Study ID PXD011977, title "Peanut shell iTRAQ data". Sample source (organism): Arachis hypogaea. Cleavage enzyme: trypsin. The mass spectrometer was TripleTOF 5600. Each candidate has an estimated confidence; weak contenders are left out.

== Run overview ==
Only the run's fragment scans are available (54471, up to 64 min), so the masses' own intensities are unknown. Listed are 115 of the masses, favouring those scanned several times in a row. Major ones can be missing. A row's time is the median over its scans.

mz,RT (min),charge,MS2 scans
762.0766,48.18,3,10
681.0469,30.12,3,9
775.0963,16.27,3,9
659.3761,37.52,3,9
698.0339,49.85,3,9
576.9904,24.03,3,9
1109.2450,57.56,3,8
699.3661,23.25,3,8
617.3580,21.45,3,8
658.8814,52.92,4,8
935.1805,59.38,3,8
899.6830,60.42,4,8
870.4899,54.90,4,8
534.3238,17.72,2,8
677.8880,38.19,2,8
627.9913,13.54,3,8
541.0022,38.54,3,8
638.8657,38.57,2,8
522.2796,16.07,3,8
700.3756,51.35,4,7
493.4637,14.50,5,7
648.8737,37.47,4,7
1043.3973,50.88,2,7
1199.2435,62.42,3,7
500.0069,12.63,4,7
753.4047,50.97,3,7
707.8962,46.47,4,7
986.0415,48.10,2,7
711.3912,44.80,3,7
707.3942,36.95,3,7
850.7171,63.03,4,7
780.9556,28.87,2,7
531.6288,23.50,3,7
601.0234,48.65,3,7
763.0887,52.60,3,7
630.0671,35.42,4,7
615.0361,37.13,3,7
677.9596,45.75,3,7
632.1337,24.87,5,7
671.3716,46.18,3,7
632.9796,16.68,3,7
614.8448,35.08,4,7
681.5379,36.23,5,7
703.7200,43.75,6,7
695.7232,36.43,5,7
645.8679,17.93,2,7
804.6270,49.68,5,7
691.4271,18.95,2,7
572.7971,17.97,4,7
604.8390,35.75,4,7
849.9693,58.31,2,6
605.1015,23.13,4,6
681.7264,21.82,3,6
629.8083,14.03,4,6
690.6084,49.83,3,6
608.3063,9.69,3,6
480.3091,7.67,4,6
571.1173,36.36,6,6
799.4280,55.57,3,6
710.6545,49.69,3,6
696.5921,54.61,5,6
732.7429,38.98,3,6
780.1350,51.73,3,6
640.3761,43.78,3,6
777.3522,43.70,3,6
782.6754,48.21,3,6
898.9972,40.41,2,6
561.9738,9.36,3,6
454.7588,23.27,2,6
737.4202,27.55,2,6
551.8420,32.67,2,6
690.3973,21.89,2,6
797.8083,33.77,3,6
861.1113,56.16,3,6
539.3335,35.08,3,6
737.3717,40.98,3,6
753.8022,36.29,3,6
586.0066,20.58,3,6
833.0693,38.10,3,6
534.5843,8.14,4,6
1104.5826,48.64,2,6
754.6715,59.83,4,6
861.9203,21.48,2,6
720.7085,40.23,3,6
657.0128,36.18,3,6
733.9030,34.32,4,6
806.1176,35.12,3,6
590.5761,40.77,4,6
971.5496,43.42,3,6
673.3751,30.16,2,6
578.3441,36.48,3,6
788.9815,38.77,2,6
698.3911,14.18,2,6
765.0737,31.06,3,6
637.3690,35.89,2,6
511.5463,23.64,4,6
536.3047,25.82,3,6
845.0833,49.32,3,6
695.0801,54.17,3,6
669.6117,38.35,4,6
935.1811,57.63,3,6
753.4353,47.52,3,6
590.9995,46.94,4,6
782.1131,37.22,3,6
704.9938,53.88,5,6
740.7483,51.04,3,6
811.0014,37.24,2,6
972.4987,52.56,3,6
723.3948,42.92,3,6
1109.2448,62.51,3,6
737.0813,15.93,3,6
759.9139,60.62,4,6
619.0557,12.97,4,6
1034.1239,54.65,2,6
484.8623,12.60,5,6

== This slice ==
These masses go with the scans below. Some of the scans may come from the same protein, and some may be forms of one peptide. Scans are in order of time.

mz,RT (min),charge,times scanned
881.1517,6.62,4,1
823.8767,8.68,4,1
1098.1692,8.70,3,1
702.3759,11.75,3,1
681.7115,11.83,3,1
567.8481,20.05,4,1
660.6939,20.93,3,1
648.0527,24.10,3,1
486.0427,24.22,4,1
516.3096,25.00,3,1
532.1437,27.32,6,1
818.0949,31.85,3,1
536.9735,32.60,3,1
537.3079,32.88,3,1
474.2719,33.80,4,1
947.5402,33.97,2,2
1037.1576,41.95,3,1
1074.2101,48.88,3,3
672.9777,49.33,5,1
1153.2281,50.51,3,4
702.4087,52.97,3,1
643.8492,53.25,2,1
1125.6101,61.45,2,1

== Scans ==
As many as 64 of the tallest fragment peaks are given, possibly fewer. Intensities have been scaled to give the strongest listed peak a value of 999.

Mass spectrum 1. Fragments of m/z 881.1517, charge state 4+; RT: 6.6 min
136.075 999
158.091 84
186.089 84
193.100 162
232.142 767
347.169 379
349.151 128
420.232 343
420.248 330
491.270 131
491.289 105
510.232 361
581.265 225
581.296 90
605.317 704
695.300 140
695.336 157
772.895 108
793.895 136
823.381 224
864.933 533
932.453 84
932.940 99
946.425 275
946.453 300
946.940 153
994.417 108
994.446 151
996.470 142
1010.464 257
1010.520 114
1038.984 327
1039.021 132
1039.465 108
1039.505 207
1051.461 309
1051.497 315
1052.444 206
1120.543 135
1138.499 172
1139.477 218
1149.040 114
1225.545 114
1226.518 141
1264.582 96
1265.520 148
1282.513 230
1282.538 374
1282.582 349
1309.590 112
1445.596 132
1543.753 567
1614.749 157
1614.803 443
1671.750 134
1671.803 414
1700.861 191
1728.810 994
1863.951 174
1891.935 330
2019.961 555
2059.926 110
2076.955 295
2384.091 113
Best match: (itraq8)-DANPGASGR(me)GGGGGGGAGGYQGYGSSGGNQNAYDGR 70%; or another sequence or form 30%
From: RRM domain-containing protein (Ahy_A09g043050, A0A445BHD0), if the peptide is right
What each peak is: 136.08 = Imm-Y | 1728.81 = b19 | 232.14 = y2 | 605.32 = b3 | 1543.75 = b16 | 2019.96 = b21 | 864.93 = b19^2 | 1614.80 = b17 | 1671.80 = b18 | 347.17 = y3 | 1282.54 = y13 | 510.23 = y4 | 420.23 = b1 | 1038.98 = b22^2 | 1051.46 = y10 | 946.45 = b20^2 | 2076.96 = b22 | 1010.46 = b21^2 | 581.27 = y5 | 823.38 = y7 | 1138.50 = y11 | 994.45 = y9 | 1265.52 = y13-17 | 695.30 = y6 | 1120.54 = b23^2 | 1445.60 = y14 | 491.27 = b2 | 349.15 = internal GYQ | 1149.04 = b24^2 | 2384.09 = b25 | 2059.93 = b22-17 | 1264.58 = b27^2 | 158.09 = y1-17 | 186.09 = internal AN

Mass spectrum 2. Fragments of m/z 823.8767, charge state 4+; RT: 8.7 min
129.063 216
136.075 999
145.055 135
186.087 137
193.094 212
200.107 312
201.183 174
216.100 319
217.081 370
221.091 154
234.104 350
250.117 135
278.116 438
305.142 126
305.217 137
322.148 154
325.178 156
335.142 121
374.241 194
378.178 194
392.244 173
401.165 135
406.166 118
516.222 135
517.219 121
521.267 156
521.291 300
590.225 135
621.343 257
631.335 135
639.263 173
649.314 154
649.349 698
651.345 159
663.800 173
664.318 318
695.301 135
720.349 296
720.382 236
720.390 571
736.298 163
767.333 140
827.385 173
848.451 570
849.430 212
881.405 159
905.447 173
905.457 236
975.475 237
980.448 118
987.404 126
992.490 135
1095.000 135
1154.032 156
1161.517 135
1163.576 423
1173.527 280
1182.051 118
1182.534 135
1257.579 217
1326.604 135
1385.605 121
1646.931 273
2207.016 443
Best match: (itraq8)-SEQAQGSGNYGTSQGAHGGQVGYGAGYGGAQS 99%
From: RRM domain-containing protein (Ahy_A09g043050, A0A445BHD0)
What each peak is: 136.08 = Imm-Y | 649.35 = b3 | 848.45 = b5 | 2207.02 = b20 | 278.12 = internal NY | 1163.58 = b9 | 217.08 = y2-17 | 234.10 = y2 | 216.10 = y2-18 | 521.29 = b2 | 1173.53 = b22-17^2 | 621.34 = a3 | 975.48 = b7-17 | 720.38 = b4 | 905.46 = b6 | 392.24 = b1 | 639.26 = y7 | 221.09 = internal YG | 767.33 = y9 | 186.09 = internal QG | 631.34 = b3-18 | 992.49 = b7 | 250.12 = internal NY-28 | 1095.00 = b20-18^2 | 1326.60 = b10 | 305.14 = y3 | 987.40 = y11 | 1182.05 = b22^2

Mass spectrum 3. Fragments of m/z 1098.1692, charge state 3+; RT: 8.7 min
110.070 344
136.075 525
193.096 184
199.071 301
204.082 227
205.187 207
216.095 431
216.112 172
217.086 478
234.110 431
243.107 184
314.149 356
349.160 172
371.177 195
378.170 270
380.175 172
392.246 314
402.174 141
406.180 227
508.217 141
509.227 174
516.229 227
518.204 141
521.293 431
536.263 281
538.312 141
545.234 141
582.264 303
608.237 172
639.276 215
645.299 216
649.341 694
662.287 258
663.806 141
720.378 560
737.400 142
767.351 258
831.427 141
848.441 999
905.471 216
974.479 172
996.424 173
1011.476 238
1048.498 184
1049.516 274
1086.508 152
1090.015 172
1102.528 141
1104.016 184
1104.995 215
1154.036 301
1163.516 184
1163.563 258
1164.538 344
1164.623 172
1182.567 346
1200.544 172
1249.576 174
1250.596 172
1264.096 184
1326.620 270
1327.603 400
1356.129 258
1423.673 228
The same neutral mass as scan 2, in a different charge state and at about the same time. Shared peaks include that scan's b3, b4, b5, b6, b9, b10, y2 and y7.
Best match: (itraq8)-SEQAQGSGNYGTSQGAHGGQVGYGAGYGGAQS 90%
From: RRM domain-containing protein (Ahy_A09g043050, A0A445BHD0)
What each peak is: 848.44 = b5 | 649.34 = b3 | 720.38 = b4 | 136.08 = Imm-Y | 217.09 = y2-17 | 521.29 = b2 | 216.10 = y2-18 | 234.11 = y2 | 1327.60 = b25^2 | 314.15 = internal GGAQ | 110.07 = Imm-H | 392.25 = b1 | 1049.52 = b8 | 1326.62 = b10 | 1163.56 = b9 | 1356.13 = b26^2 | 1011.48 = b18^2 | 905.47 = b6 | 639.28 = y7 | 243.11 = internal GGQ | 1104.02 = b20^2 | 974.48 = b7-18 | 831.43 = b5-17

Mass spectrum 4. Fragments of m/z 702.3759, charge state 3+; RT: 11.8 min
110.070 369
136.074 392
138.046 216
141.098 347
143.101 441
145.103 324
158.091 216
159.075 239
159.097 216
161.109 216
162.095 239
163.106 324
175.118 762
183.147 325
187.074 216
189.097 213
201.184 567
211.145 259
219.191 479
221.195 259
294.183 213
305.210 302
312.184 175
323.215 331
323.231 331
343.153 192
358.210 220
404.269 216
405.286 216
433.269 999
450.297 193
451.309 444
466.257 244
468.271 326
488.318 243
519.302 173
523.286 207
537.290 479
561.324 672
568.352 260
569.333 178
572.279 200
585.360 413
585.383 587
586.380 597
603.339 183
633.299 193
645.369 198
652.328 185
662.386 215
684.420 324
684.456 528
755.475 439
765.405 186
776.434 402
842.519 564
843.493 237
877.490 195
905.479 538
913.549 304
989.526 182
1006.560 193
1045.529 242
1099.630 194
Best match: (itraq8)-QQTNETGEASAVPITVR 99%
From: DNA replication licensing factor MCM5 (Ahy_B01g055234, A0A445AVK6)
What each peak is: 433.27 = b1 | 175.12 = y1 | 561.32 = b2 | 585.38 = y5 | 842.52 = y8 | 905.48 = b5 | 684.46 = y6 | 755.48 = y7 | 776.43 = b4 | 913.55 = y9 | 568.35 = y5-17 | 488.32 = y4 | 1045.53 = b7-18 | 358.21 = y3-17 | 158.09 = y1-17 | 405.29 = a1 | 662.39 = b3 | 1099.63 = y11

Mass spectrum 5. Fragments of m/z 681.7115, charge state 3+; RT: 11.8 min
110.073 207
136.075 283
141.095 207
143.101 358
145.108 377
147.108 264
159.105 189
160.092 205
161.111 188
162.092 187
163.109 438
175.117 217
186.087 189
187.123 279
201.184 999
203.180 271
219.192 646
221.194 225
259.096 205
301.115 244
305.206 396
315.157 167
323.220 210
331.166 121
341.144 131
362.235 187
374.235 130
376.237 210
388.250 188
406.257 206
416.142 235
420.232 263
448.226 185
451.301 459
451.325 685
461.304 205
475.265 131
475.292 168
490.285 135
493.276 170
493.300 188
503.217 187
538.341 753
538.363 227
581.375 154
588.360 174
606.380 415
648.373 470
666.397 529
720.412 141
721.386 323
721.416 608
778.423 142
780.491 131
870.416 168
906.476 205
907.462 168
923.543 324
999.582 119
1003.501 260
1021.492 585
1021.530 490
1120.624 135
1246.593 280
Best match: (itraq8)-TSIDGQDVGSIQSK(itraq8) 99%
From: Chalcone isomerase domain-containing protein (Ahy_B06g079980, A0A444YGX3)
What each peak is: 538.34 = y2 | 451.33 = y1 | 721.42 = b4 | 1021.49 = b7 | 666.40 = y3 | 606.38 = b3 | 923.54 = y6 | 1003.50 = b7-18 | 301.12 = internal DGQ | 416.14 = internal DGQD | 406.26 = b1 | 906.48 = b6 | 493.30 = b2 | 588.36 = b3-18 | 778.42 = b5 | 1120.62 = y8-17

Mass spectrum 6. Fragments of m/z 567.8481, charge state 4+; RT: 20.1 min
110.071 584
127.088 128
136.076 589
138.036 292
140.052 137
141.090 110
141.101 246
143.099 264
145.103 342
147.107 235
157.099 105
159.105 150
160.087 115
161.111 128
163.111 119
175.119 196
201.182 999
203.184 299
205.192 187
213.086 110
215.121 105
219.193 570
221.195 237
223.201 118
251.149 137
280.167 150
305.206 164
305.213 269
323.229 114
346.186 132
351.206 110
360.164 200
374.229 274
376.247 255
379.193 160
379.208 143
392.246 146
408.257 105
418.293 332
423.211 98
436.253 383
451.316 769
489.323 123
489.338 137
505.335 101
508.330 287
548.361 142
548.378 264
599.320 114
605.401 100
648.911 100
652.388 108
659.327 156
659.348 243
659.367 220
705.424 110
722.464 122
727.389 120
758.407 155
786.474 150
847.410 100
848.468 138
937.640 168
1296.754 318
Best match: (itraq8)-SLK(itraq8)PFDLHTIGK(itraq8) 99%
From: pyruvate dehydrogenase (acetyl-transferring) (Ahy_B10g100468, A0A444WWT9)
What each peak is: 451.32 = y1 | 110.07 = Imm-H | 1296.75 = b6 | 508.33 = y2 | 305.21 = cleaved tag | 937.64 = b3 | 392.25 = b1 | 722.46 = y4 | 705.42 = b7^2 | 505.34 = b2

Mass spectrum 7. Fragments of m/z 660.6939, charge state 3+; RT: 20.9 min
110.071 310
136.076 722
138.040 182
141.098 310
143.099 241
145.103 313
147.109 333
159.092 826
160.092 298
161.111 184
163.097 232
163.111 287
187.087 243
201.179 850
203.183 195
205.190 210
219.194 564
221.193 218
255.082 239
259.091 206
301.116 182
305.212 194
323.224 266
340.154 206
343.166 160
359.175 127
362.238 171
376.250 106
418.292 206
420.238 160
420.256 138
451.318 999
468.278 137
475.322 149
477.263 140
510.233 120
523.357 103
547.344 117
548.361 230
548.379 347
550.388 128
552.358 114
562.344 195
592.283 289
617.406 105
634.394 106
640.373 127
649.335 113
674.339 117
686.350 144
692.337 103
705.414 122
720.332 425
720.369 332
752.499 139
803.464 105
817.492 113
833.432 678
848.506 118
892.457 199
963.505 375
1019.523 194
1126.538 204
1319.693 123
Best match: (itraq8)-DGN(deam)GALWLNN(deam)APK(itraq8) 50%; or (itraq8)-DGN(deam)GALWLN(deam)NAPK(itraq8) 40%; or (itraq8)-DGN(deam)GALWLNNAPK(itraq8) as its M+1 isotope 5%
From: Protein OSB2 (Ahy_A05g023370, A0A445D373)
What each peak is, taking the likeliest candidate: 451.32 = y1 | 159.09 = Imm-W | 833.43 = b6 | 548.38 = y2 | 592.28 = b3 | 305.21 = cleaved tag | 1019.52 = b7 | 301.12 = internal NN(deam)A | 420.24 = b1 | 477.26 = b2

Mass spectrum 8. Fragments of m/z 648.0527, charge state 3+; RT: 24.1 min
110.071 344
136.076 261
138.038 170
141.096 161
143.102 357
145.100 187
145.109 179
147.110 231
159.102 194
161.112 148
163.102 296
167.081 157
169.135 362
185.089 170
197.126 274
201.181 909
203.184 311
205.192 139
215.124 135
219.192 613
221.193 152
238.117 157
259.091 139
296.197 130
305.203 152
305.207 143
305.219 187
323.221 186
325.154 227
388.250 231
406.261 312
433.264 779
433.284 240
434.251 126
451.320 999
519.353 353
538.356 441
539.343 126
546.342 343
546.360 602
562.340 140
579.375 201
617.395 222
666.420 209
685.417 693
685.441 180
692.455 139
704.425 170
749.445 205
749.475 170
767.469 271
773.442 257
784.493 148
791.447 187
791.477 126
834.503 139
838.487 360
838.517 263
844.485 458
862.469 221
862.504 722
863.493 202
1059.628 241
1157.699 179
Best match: (itraq8)-QIASSAPVVVFSK(itraq8) as its M+1 isotope 90%
From: Glutaredoxin (Ahy_A08g041263, A0A445C265)
What each peak is: 451.32 = y1 | 433.26 = b1 | 862.50 = b6 | 685.42 = y3 | 546.36 = b2 | 844.49 = b6-18 | 538.36 = y2 | 767.47 = y4-17 | 773.44 = b5-18 | 433.28 = y5-18^2 | 617.40 = b3 | 791.45 = b5 | 1157.70 = b9 | 704.43 = b4 | 784.49 = y4 | 834.50 = a6 | 296.20 = internal PVV

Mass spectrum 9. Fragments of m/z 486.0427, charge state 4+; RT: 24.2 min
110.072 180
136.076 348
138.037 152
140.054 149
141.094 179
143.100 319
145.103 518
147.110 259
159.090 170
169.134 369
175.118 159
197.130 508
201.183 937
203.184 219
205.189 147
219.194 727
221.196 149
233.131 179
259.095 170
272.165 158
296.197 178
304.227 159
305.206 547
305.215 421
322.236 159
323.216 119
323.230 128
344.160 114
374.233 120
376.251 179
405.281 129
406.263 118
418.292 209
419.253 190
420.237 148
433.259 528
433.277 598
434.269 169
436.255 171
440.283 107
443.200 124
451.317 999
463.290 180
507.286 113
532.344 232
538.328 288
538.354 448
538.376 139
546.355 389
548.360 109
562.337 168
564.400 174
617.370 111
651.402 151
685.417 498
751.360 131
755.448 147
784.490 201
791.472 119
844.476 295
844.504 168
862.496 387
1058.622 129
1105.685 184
Best match: (itraq8)-QIASSAPVVVFSK(itraq8) 99%
From: Glutaredoxin (Ahy_A08g041263, A0A445C265)
What each peak is: 451.32 = y1 | 433.28 = b1 | 685.42 = y3 | 538.35 = y2 | 305.22 = cleaved tag | 546.36 = b2 | 862.50 = b6 | 844.48 = b6-18 | 784.49 = y4 | 296.20 = internal PVV | 1058.62 = b8 | 405.28 = a1 | 791.47 = b5

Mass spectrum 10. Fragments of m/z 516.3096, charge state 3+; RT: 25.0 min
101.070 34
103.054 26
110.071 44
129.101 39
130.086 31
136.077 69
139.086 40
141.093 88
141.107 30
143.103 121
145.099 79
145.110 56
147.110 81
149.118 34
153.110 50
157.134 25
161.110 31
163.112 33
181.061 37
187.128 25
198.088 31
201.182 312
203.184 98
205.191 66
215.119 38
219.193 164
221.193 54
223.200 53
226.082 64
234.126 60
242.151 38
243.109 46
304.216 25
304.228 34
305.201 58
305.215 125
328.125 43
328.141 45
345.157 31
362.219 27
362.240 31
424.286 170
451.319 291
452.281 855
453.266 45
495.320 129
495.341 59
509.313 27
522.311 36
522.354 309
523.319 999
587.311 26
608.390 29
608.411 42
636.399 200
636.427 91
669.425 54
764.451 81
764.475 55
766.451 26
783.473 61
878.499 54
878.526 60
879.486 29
Best match: (itraq8)-FAIQNFAK(itraq8) 99%
From: GrpE protein homolog (Ahy_A07g031245, A0A445C3C5)
What each peak is: 523.32 = b2 | 452.28 = b1 | 522.35 = y2 | 451.32 = y1 | 636.40 = b3 | 424.29 = a1 | 495.32 = a2 | 305.22 = cleaved tag | 764.45 = b4 | 783.47 = y4 | 878.50 = b5 | 669.43 = y3 | 243.11 = internal QN | 608.41 = a3 | 242.15 = internal IQ | 101.07 = Imm-Q

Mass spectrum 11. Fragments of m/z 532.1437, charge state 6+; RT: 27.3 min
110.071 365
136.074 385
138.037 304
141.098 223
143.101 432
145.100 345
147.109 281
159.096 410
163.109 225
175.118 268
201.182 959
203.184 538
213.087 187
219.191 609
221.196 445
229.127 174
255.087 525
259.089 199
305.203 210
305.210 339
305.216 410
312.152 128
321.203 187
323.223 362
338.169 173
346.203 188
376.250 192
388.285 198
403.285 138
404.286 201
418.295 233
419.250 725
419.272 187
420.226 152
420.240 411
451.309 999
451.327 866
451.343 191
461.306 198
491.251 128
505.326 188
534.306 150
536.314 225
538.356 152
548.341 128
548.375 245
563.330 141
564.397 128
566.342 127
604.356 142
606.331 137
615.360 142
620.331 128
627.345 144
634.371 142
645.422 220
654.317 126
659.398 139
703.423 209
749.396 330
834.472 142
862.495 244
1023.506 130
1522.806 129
Best match: no peptide assigned

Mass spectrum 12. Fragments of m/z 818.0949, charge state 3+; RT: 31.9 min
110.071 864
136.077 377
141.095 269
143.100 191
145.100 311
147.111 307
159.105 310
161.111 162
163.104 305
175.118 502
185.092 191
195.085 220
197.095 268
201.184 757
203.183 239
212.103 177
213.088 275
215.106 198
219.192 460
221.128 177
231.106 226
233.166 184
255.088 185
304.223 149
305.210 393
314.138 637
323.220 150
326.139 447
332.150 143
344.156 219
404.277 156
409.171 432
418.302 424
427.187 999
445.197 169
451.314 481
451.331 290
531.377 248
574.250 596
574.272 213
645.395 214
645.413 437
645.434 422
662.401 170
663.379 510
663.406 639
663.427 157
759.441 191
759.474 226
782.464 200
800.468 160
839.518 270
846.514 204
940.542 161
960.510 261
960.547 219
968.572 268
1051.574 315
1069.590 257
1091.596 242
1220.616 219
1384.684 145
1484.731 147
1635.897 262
Best match: (itraq8)-LLNHGETYEMNSPNLFIR 99%
From: Uncharacterized protein (Ahy_B01g055043, A0A445AUZ9)
What each peak is: 110.07 = Imm-H | 175.12 = y1 | 645.41 = b3 | 418.30 = b1 | 305.21 = cleaved tag | 136.08 = Imm-Y | 1051.57 = b7-18 | 839.52 = b5 | 960.51 = y8 | 1069.59 = b7 | 531.38 = b2 | 1220.62 = y10 | 759.44 = y6 | 662.40 = y5 | 1484.73 = y12

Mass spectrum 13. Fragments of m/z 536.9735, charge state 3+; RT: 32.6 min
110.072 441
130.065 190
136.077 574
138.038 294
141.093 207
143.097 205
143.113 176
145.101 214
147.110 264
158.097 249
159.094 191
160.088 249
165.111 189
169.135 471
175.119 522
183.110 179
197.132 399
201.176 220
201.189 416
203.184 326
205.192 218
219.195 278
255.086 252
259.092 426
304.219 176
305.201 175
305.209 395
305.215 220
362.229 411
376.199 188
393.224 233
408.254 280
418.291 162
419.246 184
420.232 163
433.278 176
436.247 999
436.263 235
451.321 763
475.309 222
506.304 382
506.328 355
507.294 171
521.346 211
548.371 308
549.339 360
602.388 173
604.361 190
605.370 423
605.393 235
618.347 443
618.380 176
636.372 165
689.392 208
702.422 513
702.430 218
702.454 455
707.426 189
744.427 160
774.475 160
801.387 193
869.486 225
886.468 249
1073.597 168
Best match: (itraq8)-MISAEAPVIFAR 99%
From: Nuclear transcription factor Y subunit (Ahy_B09g096602, A0A444XLJ4)
What each peak is: 436.25 = b1 | 175.12 = y1 | 618.35 = b3-18 | 605.37 = y5 | 506.30 = y4 | 549.34 = b2 | 408.25 = a1 | 393.22 = y3 | 702.43 = y6 | 521.35 = a2 | 689.39 = b4-18 | 376.20 = y3-17 | 636.37 = b3

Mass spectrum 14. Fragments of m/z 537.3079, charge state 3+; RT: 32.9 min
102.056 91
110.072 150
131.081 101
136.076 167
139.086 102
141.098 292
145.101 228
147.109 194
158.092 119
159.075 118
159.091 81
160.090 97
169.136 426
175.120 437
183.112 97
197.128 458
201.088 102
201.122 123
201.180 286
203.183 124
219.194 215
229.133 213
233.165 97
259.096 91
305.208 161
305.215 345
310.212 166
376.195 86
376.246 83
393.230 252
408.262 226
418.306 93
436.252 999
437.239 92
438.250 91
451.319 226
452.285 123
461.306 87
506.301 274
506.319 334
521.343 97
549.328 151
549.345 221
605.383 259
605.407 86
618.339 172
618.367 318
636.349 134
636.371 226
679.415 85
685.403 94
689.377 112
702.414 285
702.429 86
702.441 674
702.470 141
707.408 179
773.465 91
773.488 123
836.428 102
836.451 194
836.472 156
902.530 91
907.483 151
Best match: (itraq8)-MISAEAPVIFAR as its M+1 isotope 99%
From: Nuclear transcription factor Y subunit (Ahy_B09g096602, A0A444XLJ4)
What each peak is: 436.25 = b1 | 175.12 = y1 | 305.22 = cleaved tag | 618.37 = b3-18 | 506.30 = y4 | 605.38 = y5 | 393.23 = y3 | 636.37 = b3 | 408.26 = a1 | 549.35 = b2 | 229.13 = y2-17 | 836.45 = b5 | 707.41 = b4 | 310.21 = internal PVI | 907.48 = b6 | 158.09 = y1-17 | 521.34 = a2 | 685.40 = y6-17 | 102.06 = Imm-E | 773.47 = y7 | 702.43 = y6 | 376.20 = y3-17 | 679.42 = a4

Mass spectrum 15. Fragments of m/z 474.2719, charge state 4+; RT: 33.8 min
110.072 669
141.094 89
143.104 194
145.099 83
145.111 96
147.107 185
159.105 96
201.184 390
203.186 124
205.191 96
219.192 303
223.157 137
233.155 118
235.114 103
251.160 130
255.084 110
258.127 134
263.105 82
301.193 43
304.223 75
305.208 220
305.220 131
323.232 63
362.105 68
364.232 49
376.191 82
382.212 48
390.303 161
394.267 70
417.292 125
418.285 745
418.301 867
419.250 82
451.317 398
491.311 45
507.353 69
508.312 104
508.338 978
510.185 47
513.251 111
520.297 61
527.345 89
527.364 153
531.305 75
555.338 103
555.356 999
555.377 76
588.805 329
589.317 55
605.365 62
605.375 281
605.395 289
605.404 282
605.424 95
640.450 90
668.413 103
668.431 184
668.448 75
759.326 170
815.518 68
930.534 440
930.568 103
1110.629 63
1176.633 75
Best match: (itraq8)-IHLFDMDIPGK(itraq8) 99%
From: CN hydrolase domain-containing protein (Ahy_B10g105925, A0A444X977)
What each peak is: 555.36 = b2 | 508.34 = y2 | 418.30 = b1 | 110.07 = Imm-H | 930.53 = b5 | 451.32 = y1 | 588.81 = b7^2 | 605.40 = y3 | 390.30 = a1 | 527.36 = a2 | 640.45 = a3 | 263.11 = internal FD | 668.45 = b3 | 815.52 = b4 | 491.31 = y2-17

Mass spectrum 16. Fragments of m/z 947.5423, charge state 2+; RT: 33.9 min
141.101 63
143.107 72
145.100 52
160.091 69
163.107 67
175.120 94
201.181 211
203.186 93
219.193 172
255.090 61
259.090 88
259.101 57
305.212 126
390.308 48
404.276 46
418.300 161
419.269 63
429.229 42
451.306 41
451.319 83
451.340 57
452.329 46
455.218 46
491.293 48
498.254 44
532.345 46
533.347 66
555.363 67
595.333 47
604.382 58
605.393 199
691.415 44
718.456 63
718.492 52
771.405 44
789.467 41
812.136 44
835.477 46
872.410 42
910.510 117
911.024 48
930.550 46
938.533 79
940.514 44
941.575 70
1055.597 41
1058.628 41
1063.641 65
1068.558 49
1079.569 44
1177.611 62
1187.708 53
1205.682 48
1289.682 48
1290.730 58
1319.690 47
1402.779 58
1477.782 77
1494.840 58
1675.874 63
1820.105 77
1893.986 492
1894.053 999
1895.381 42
The same neutral mass as scan 15, at another charge and at about the same time. Recurring here: that scan's b1, b2, b5, y1 and y3.
Best match: (itraq8)-IHLFDMDIPGK(itraq8) 90%
From: CN hydrolase domain-containing protein (Ahy_B10g105925, A0A444X977)
What each peak is: 605.39 = y3 | 418.30 = b1 | 305.21 = cleaved tag | 451.32 = y1 | 938.53 = precursor-18^2 | 555.36 = b2 | 1289.68 = b8 | 390.31 = a1 | 930.55 = b5 | 1079.57 = y7

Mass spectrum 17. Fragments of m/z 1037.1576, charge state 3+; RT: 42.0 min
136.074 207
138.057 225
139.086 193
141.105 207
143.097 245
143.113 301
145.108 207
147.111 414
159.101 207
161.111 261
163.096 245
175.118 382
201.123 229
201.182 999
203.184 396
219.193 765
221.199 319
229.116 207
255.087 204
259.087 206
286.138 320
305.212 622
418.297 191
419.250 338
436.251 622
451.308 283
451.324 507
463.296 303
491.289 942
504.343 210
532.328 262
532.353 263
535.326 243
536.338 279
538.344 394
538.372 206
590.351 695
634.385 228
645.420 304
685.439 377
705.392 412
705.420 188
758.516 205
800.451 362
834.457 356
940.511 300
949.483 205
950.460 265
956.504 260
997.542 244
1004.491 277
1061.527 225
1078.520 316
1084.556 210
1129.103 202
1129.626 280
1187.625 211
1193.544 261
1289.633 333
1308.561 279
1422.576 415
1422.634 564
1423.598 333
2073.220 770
Best match: (itraq8)-WVDEDEDDGGLGDLDLGGM(ox)DFSK(itraq8) 99%
From: Co-chaperone protein p23 (Ahy_A02g005066, A0A445E5M1)
What each peak is: 491.29 = b1 | 590.35 = b2 | 305.21 = cleaved tag | 451.32 = y1 | 1422.58 = b10 | 705.39 = b3 | 538.34 = y2 | 800.45 = y4 | 1289.63 = y9 | 286.14 = internal LGD | 1078.52 = b6 | 463.30 = a1 | 940.51 = y6-64 | 1308.56 = b8 | 1004.49 = y6 | 950.46 = y16-17^2 | 1193.54 = b7 | 1061.53 = y7

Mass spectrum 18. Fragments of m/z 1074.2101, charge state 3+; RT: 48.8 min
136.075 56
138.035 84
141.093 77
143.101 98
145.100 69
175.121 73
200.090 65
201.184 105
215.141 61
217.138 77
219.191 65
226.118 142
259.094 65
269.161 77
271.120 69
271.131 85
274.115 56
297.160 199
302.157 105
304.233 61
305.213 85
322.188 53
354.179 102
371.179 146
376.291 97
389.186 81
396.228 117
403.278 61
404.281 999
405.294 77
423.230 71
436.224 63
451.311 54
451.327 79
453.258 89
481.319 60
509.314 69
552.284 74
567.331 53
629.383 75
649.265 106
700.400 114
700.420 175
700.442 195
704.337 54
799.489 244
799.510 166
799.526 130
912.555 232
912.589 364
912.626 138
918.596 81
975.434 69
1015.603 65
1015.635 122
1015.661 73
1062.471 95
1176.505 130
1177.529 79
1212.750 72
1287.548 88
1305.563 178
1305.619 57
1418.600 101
Best match: unassigned

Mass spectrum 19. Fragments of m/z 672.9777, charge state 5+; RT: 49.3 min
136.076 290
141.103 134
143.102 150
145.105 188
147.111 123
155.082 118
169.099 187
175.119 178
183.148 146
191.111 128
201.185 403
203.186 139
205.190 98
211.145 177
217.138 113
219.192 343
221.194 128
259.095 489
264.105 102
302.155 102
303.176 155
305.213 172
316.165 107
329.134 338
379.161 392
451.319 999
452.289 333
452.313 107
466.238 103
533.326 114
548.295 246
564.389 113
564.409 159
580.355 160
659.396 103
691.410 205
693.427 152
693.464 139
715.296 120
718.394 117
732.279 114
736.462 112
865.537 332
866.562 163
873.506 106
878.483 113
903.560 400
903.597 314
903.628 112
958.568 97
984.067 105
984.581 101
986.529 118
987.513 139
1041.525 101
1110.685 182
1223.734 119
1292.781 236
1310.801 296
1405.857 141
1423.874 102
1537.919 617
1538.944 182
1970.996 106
Best match: (itraq8)-K(itraq8)EPFISLNPFGQVPAFEDGDLK(itraq8) 45%; or (itraq8)-K(itraq8)EPFLSLNPFGQVPAFEDGDLK(itraq8) 45%
These differ only by I and L, which have the same mass.
From: glutathione transferase (Ahy_A02g005074, A0A445E631)
What each peak is, taking the likeliest candidate: 451.32 = y1 | 1537.92 = b8 | 1310.80 = b6 | 1292.78 = b6-18 | 1110.69 = b4 | 305.21 = cleaved tag | 866.56 = b2 | 564.41 = y2 | 1405.86 = b7-18 | 736.46 = y4 | 316.17 = internal PAF | 984.07 = b12^2 | 1423.87 = b7

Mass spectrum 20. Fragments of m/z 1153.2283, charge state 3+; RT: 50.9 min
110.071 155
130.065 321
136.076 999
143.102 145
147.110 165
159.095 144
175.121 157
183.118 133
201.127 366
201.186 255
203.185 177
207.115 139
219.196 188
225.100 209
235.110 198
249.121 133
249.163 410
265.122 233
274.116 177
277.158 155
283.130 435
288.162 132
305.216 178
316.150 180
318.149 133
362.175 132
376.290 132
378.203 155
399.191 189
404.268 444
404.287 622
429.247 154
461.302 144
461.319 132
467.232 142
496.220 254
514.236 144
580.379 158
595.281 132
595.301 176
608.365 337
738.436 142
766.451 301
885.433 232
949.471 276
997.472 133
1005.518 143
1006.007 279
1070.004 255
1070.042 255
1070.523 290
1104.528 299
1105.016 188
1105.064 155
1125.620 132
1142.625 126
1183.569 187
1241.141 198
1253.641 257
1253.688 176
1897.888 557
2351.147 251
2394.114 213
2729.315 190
Best match: no confident match

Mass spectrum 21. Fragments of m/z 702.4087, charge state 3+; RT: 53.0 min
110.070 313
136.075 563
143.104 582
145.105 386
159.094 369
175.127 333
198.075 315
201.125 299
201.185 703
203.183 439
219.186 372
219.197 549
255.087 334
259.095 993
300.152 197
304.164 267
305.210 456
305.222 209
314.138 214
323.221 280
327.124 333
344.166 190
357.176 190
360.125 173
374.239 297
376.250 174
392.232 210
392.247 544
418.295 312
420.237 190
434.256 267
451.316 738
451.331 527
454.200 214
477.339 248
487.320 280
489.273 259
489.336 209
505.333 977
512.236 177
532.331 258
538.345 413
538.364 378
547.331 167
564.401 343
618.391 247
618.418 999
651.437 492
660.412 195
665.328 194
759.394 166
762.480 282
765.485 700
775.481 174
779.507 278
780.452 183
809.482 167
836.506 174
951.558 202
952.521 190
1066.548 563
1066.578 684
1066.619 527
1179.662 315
Best match: (itraq8)-SIIFADDLFQLSK(itraq8) 99%
From: Amidase domain-containing protein (Ahy_A03g010573, A0A445DMS6)
What each peak is: 618.42 = b3 | 505.33 = b2 | 451.32 = y1 | 765.49 = b4 | 1066.58 = b7 | 392.25 = b1 | 651.44 = y3 | 538.35 = y2 | 1179.66 = b8 | 762.48 = y4-17 | 487.32 = b2-18 | 779.51 = y4 | 477.34 = a2 | 951.56 = b6

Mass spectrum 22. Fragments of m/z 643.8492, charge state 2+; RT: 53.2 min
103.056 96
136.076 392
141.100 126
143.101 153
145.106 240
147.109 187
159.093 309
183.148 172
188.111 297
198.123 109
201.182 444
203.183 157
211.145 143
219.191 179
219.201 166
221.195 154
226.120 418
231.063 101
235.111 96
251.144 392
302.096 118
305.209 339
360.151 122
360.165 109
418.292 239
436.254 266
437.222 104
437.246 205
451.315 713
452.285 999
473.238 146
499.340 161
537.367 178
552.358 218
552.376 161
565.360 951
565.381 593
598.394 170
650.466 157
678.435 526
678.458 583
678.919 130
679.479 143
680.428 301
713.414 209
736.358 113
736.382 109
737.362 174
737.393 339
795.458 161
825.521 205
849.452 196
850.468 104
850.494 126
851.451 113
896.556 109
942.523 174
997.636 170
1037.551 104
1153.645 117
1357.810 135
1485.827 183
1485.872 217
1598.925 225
Best match: no peptide assigned

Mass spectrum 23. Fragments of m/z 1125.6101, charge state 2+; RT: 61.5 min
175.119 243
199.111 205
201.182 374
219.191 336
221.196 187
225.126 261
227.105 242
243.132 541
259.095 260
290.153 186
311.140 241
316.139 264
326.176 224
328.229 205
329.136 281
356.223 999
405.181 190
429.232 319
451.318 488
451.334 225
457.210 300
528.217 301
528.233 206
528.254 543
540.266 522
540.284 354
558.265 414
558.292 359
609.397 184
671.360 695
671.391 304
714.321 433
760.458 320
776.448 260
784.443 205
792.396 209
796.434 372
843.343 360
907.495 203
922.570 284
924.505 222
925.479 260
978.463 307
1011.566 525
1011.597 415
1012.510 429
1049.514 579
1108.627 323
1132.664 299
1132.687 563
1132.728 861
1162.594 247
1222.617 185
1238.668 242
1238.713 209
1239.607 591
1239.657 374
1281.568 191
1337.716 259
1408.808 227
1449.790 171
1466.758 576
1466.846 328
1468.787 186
Best match: unidentified

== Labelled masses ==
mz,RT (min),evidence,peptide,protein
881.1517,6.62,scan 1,(itraq8)-DANPGASGR(me)GGGGGGGAGGYQGYGSSGGNQNAYDGR (uncertain),"RRM domain-containing protein (A0A445BHD0), if the peptide is right"
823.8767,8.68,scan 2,(itraq8)-SEQAQGSGNYGTSQGAHGGQVGYGAGYGGAQS,RRM domain-containing protein (A0A445BHD0)
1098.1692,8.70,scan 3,(itraq8)-SEQAQGSGNYGTSQGAHGGQVGYGAGYGGAQS,RRM domain-containing protein (A0A445BHD0)
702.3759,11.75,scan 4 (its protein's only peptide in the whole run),(itraq8)-QQTNETGEASAVPITVR,DNA replication licensing factor MCM5 (A0A445AVK6) (rests on one peptide)
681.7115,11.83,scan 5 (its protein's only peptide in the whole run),(itraq8)-TSIDGQDVGSIQSK(itraq8),Chalcone isomerase domain-containing protein (A0A444YGX3) (rests on one peptide)
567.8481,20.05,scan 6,(itraq8)-SLK(itraq8)PFDLHTIGK(itraq8),pyruvate dehydrogenase (acetyl-transferring) (A0A444WWT9)
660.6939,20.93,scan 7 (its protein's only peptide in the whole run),(itraq8)-DGN(deam)GALWLNN(deam)APK(itraq8) (modification uncertain),Protein OSB2 (A0A445D373) (rests on one peptide)
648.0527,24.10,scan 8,(itraq8)-QIASSAPVVVFSK(itraq8) as its M+1 isotope,Glutaredoxin (A0A445C265)
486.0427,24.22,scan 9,(itraq8)-QIASSAPVVVFSK(itraq8),Glutaredoxin (A0A445C265)
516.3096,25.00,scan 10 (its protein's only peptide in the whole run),(itraq8)-FAIQNFAK(itraq8),GrpE protein homolog (A0A445C3C5) (rests on one peptide)
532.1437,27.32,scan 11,unassigned,-
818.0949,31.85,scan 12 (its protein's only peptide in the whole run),(itraq8)-LLNHGETYEMNSPNLFIR,Uncharacterized protein (A0A445AUZ9) (rests on one peptide)
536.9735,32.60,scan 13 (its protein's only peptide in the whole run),(itraq8)-MISAEAPVIFAR,Nuclear transcription factor Y subunit (A0A444XLJ4) (rests on one peptide)
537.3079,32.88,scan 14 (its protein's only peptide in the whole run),(itraq8)-MISAEAPVIFAR as its M+1 isotope,Nuclear transcription factor Y subunit (A0A444XLJ4) (rests on one peptide)
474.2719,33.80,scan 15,(itraq8)-IHLFDMDIPGK(itraq8),CN hydrolase domain-containing protein (A0A444X977)
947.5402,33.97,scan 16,(itraq8)-IHLFDMDIPGK(itraq8),CN hydrolase domain-containing protein (A0A444X977)
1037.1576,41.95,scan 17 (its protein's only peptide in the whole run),(itraq8)-WVDEDEDDGGLGDLDLGGM(ox)DFSK(itraq8),Co-chaperone protein p23 (A0A445E5M1) (rests on one peptide)
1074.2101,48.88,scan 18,unassigned,-
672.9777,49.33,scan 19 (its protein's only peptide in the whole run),(itraq8)-K(itraq8)EPFISLNPFGQVPAFEDGDLK(itraq8) (I or L uncertain),glutathione transferase (A0A445E631) (rests on one peptide)
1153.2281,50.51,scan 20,unassigned,-
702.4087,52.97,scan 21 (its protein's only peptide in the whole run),(itraq8)-SIIFADDLFQLSK(itraq8),Amidase domain-containing protein (A0A445DMS6) (rests on one peptide)
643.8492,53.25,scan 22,unassigned,-
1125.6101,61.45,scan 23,unassigned,-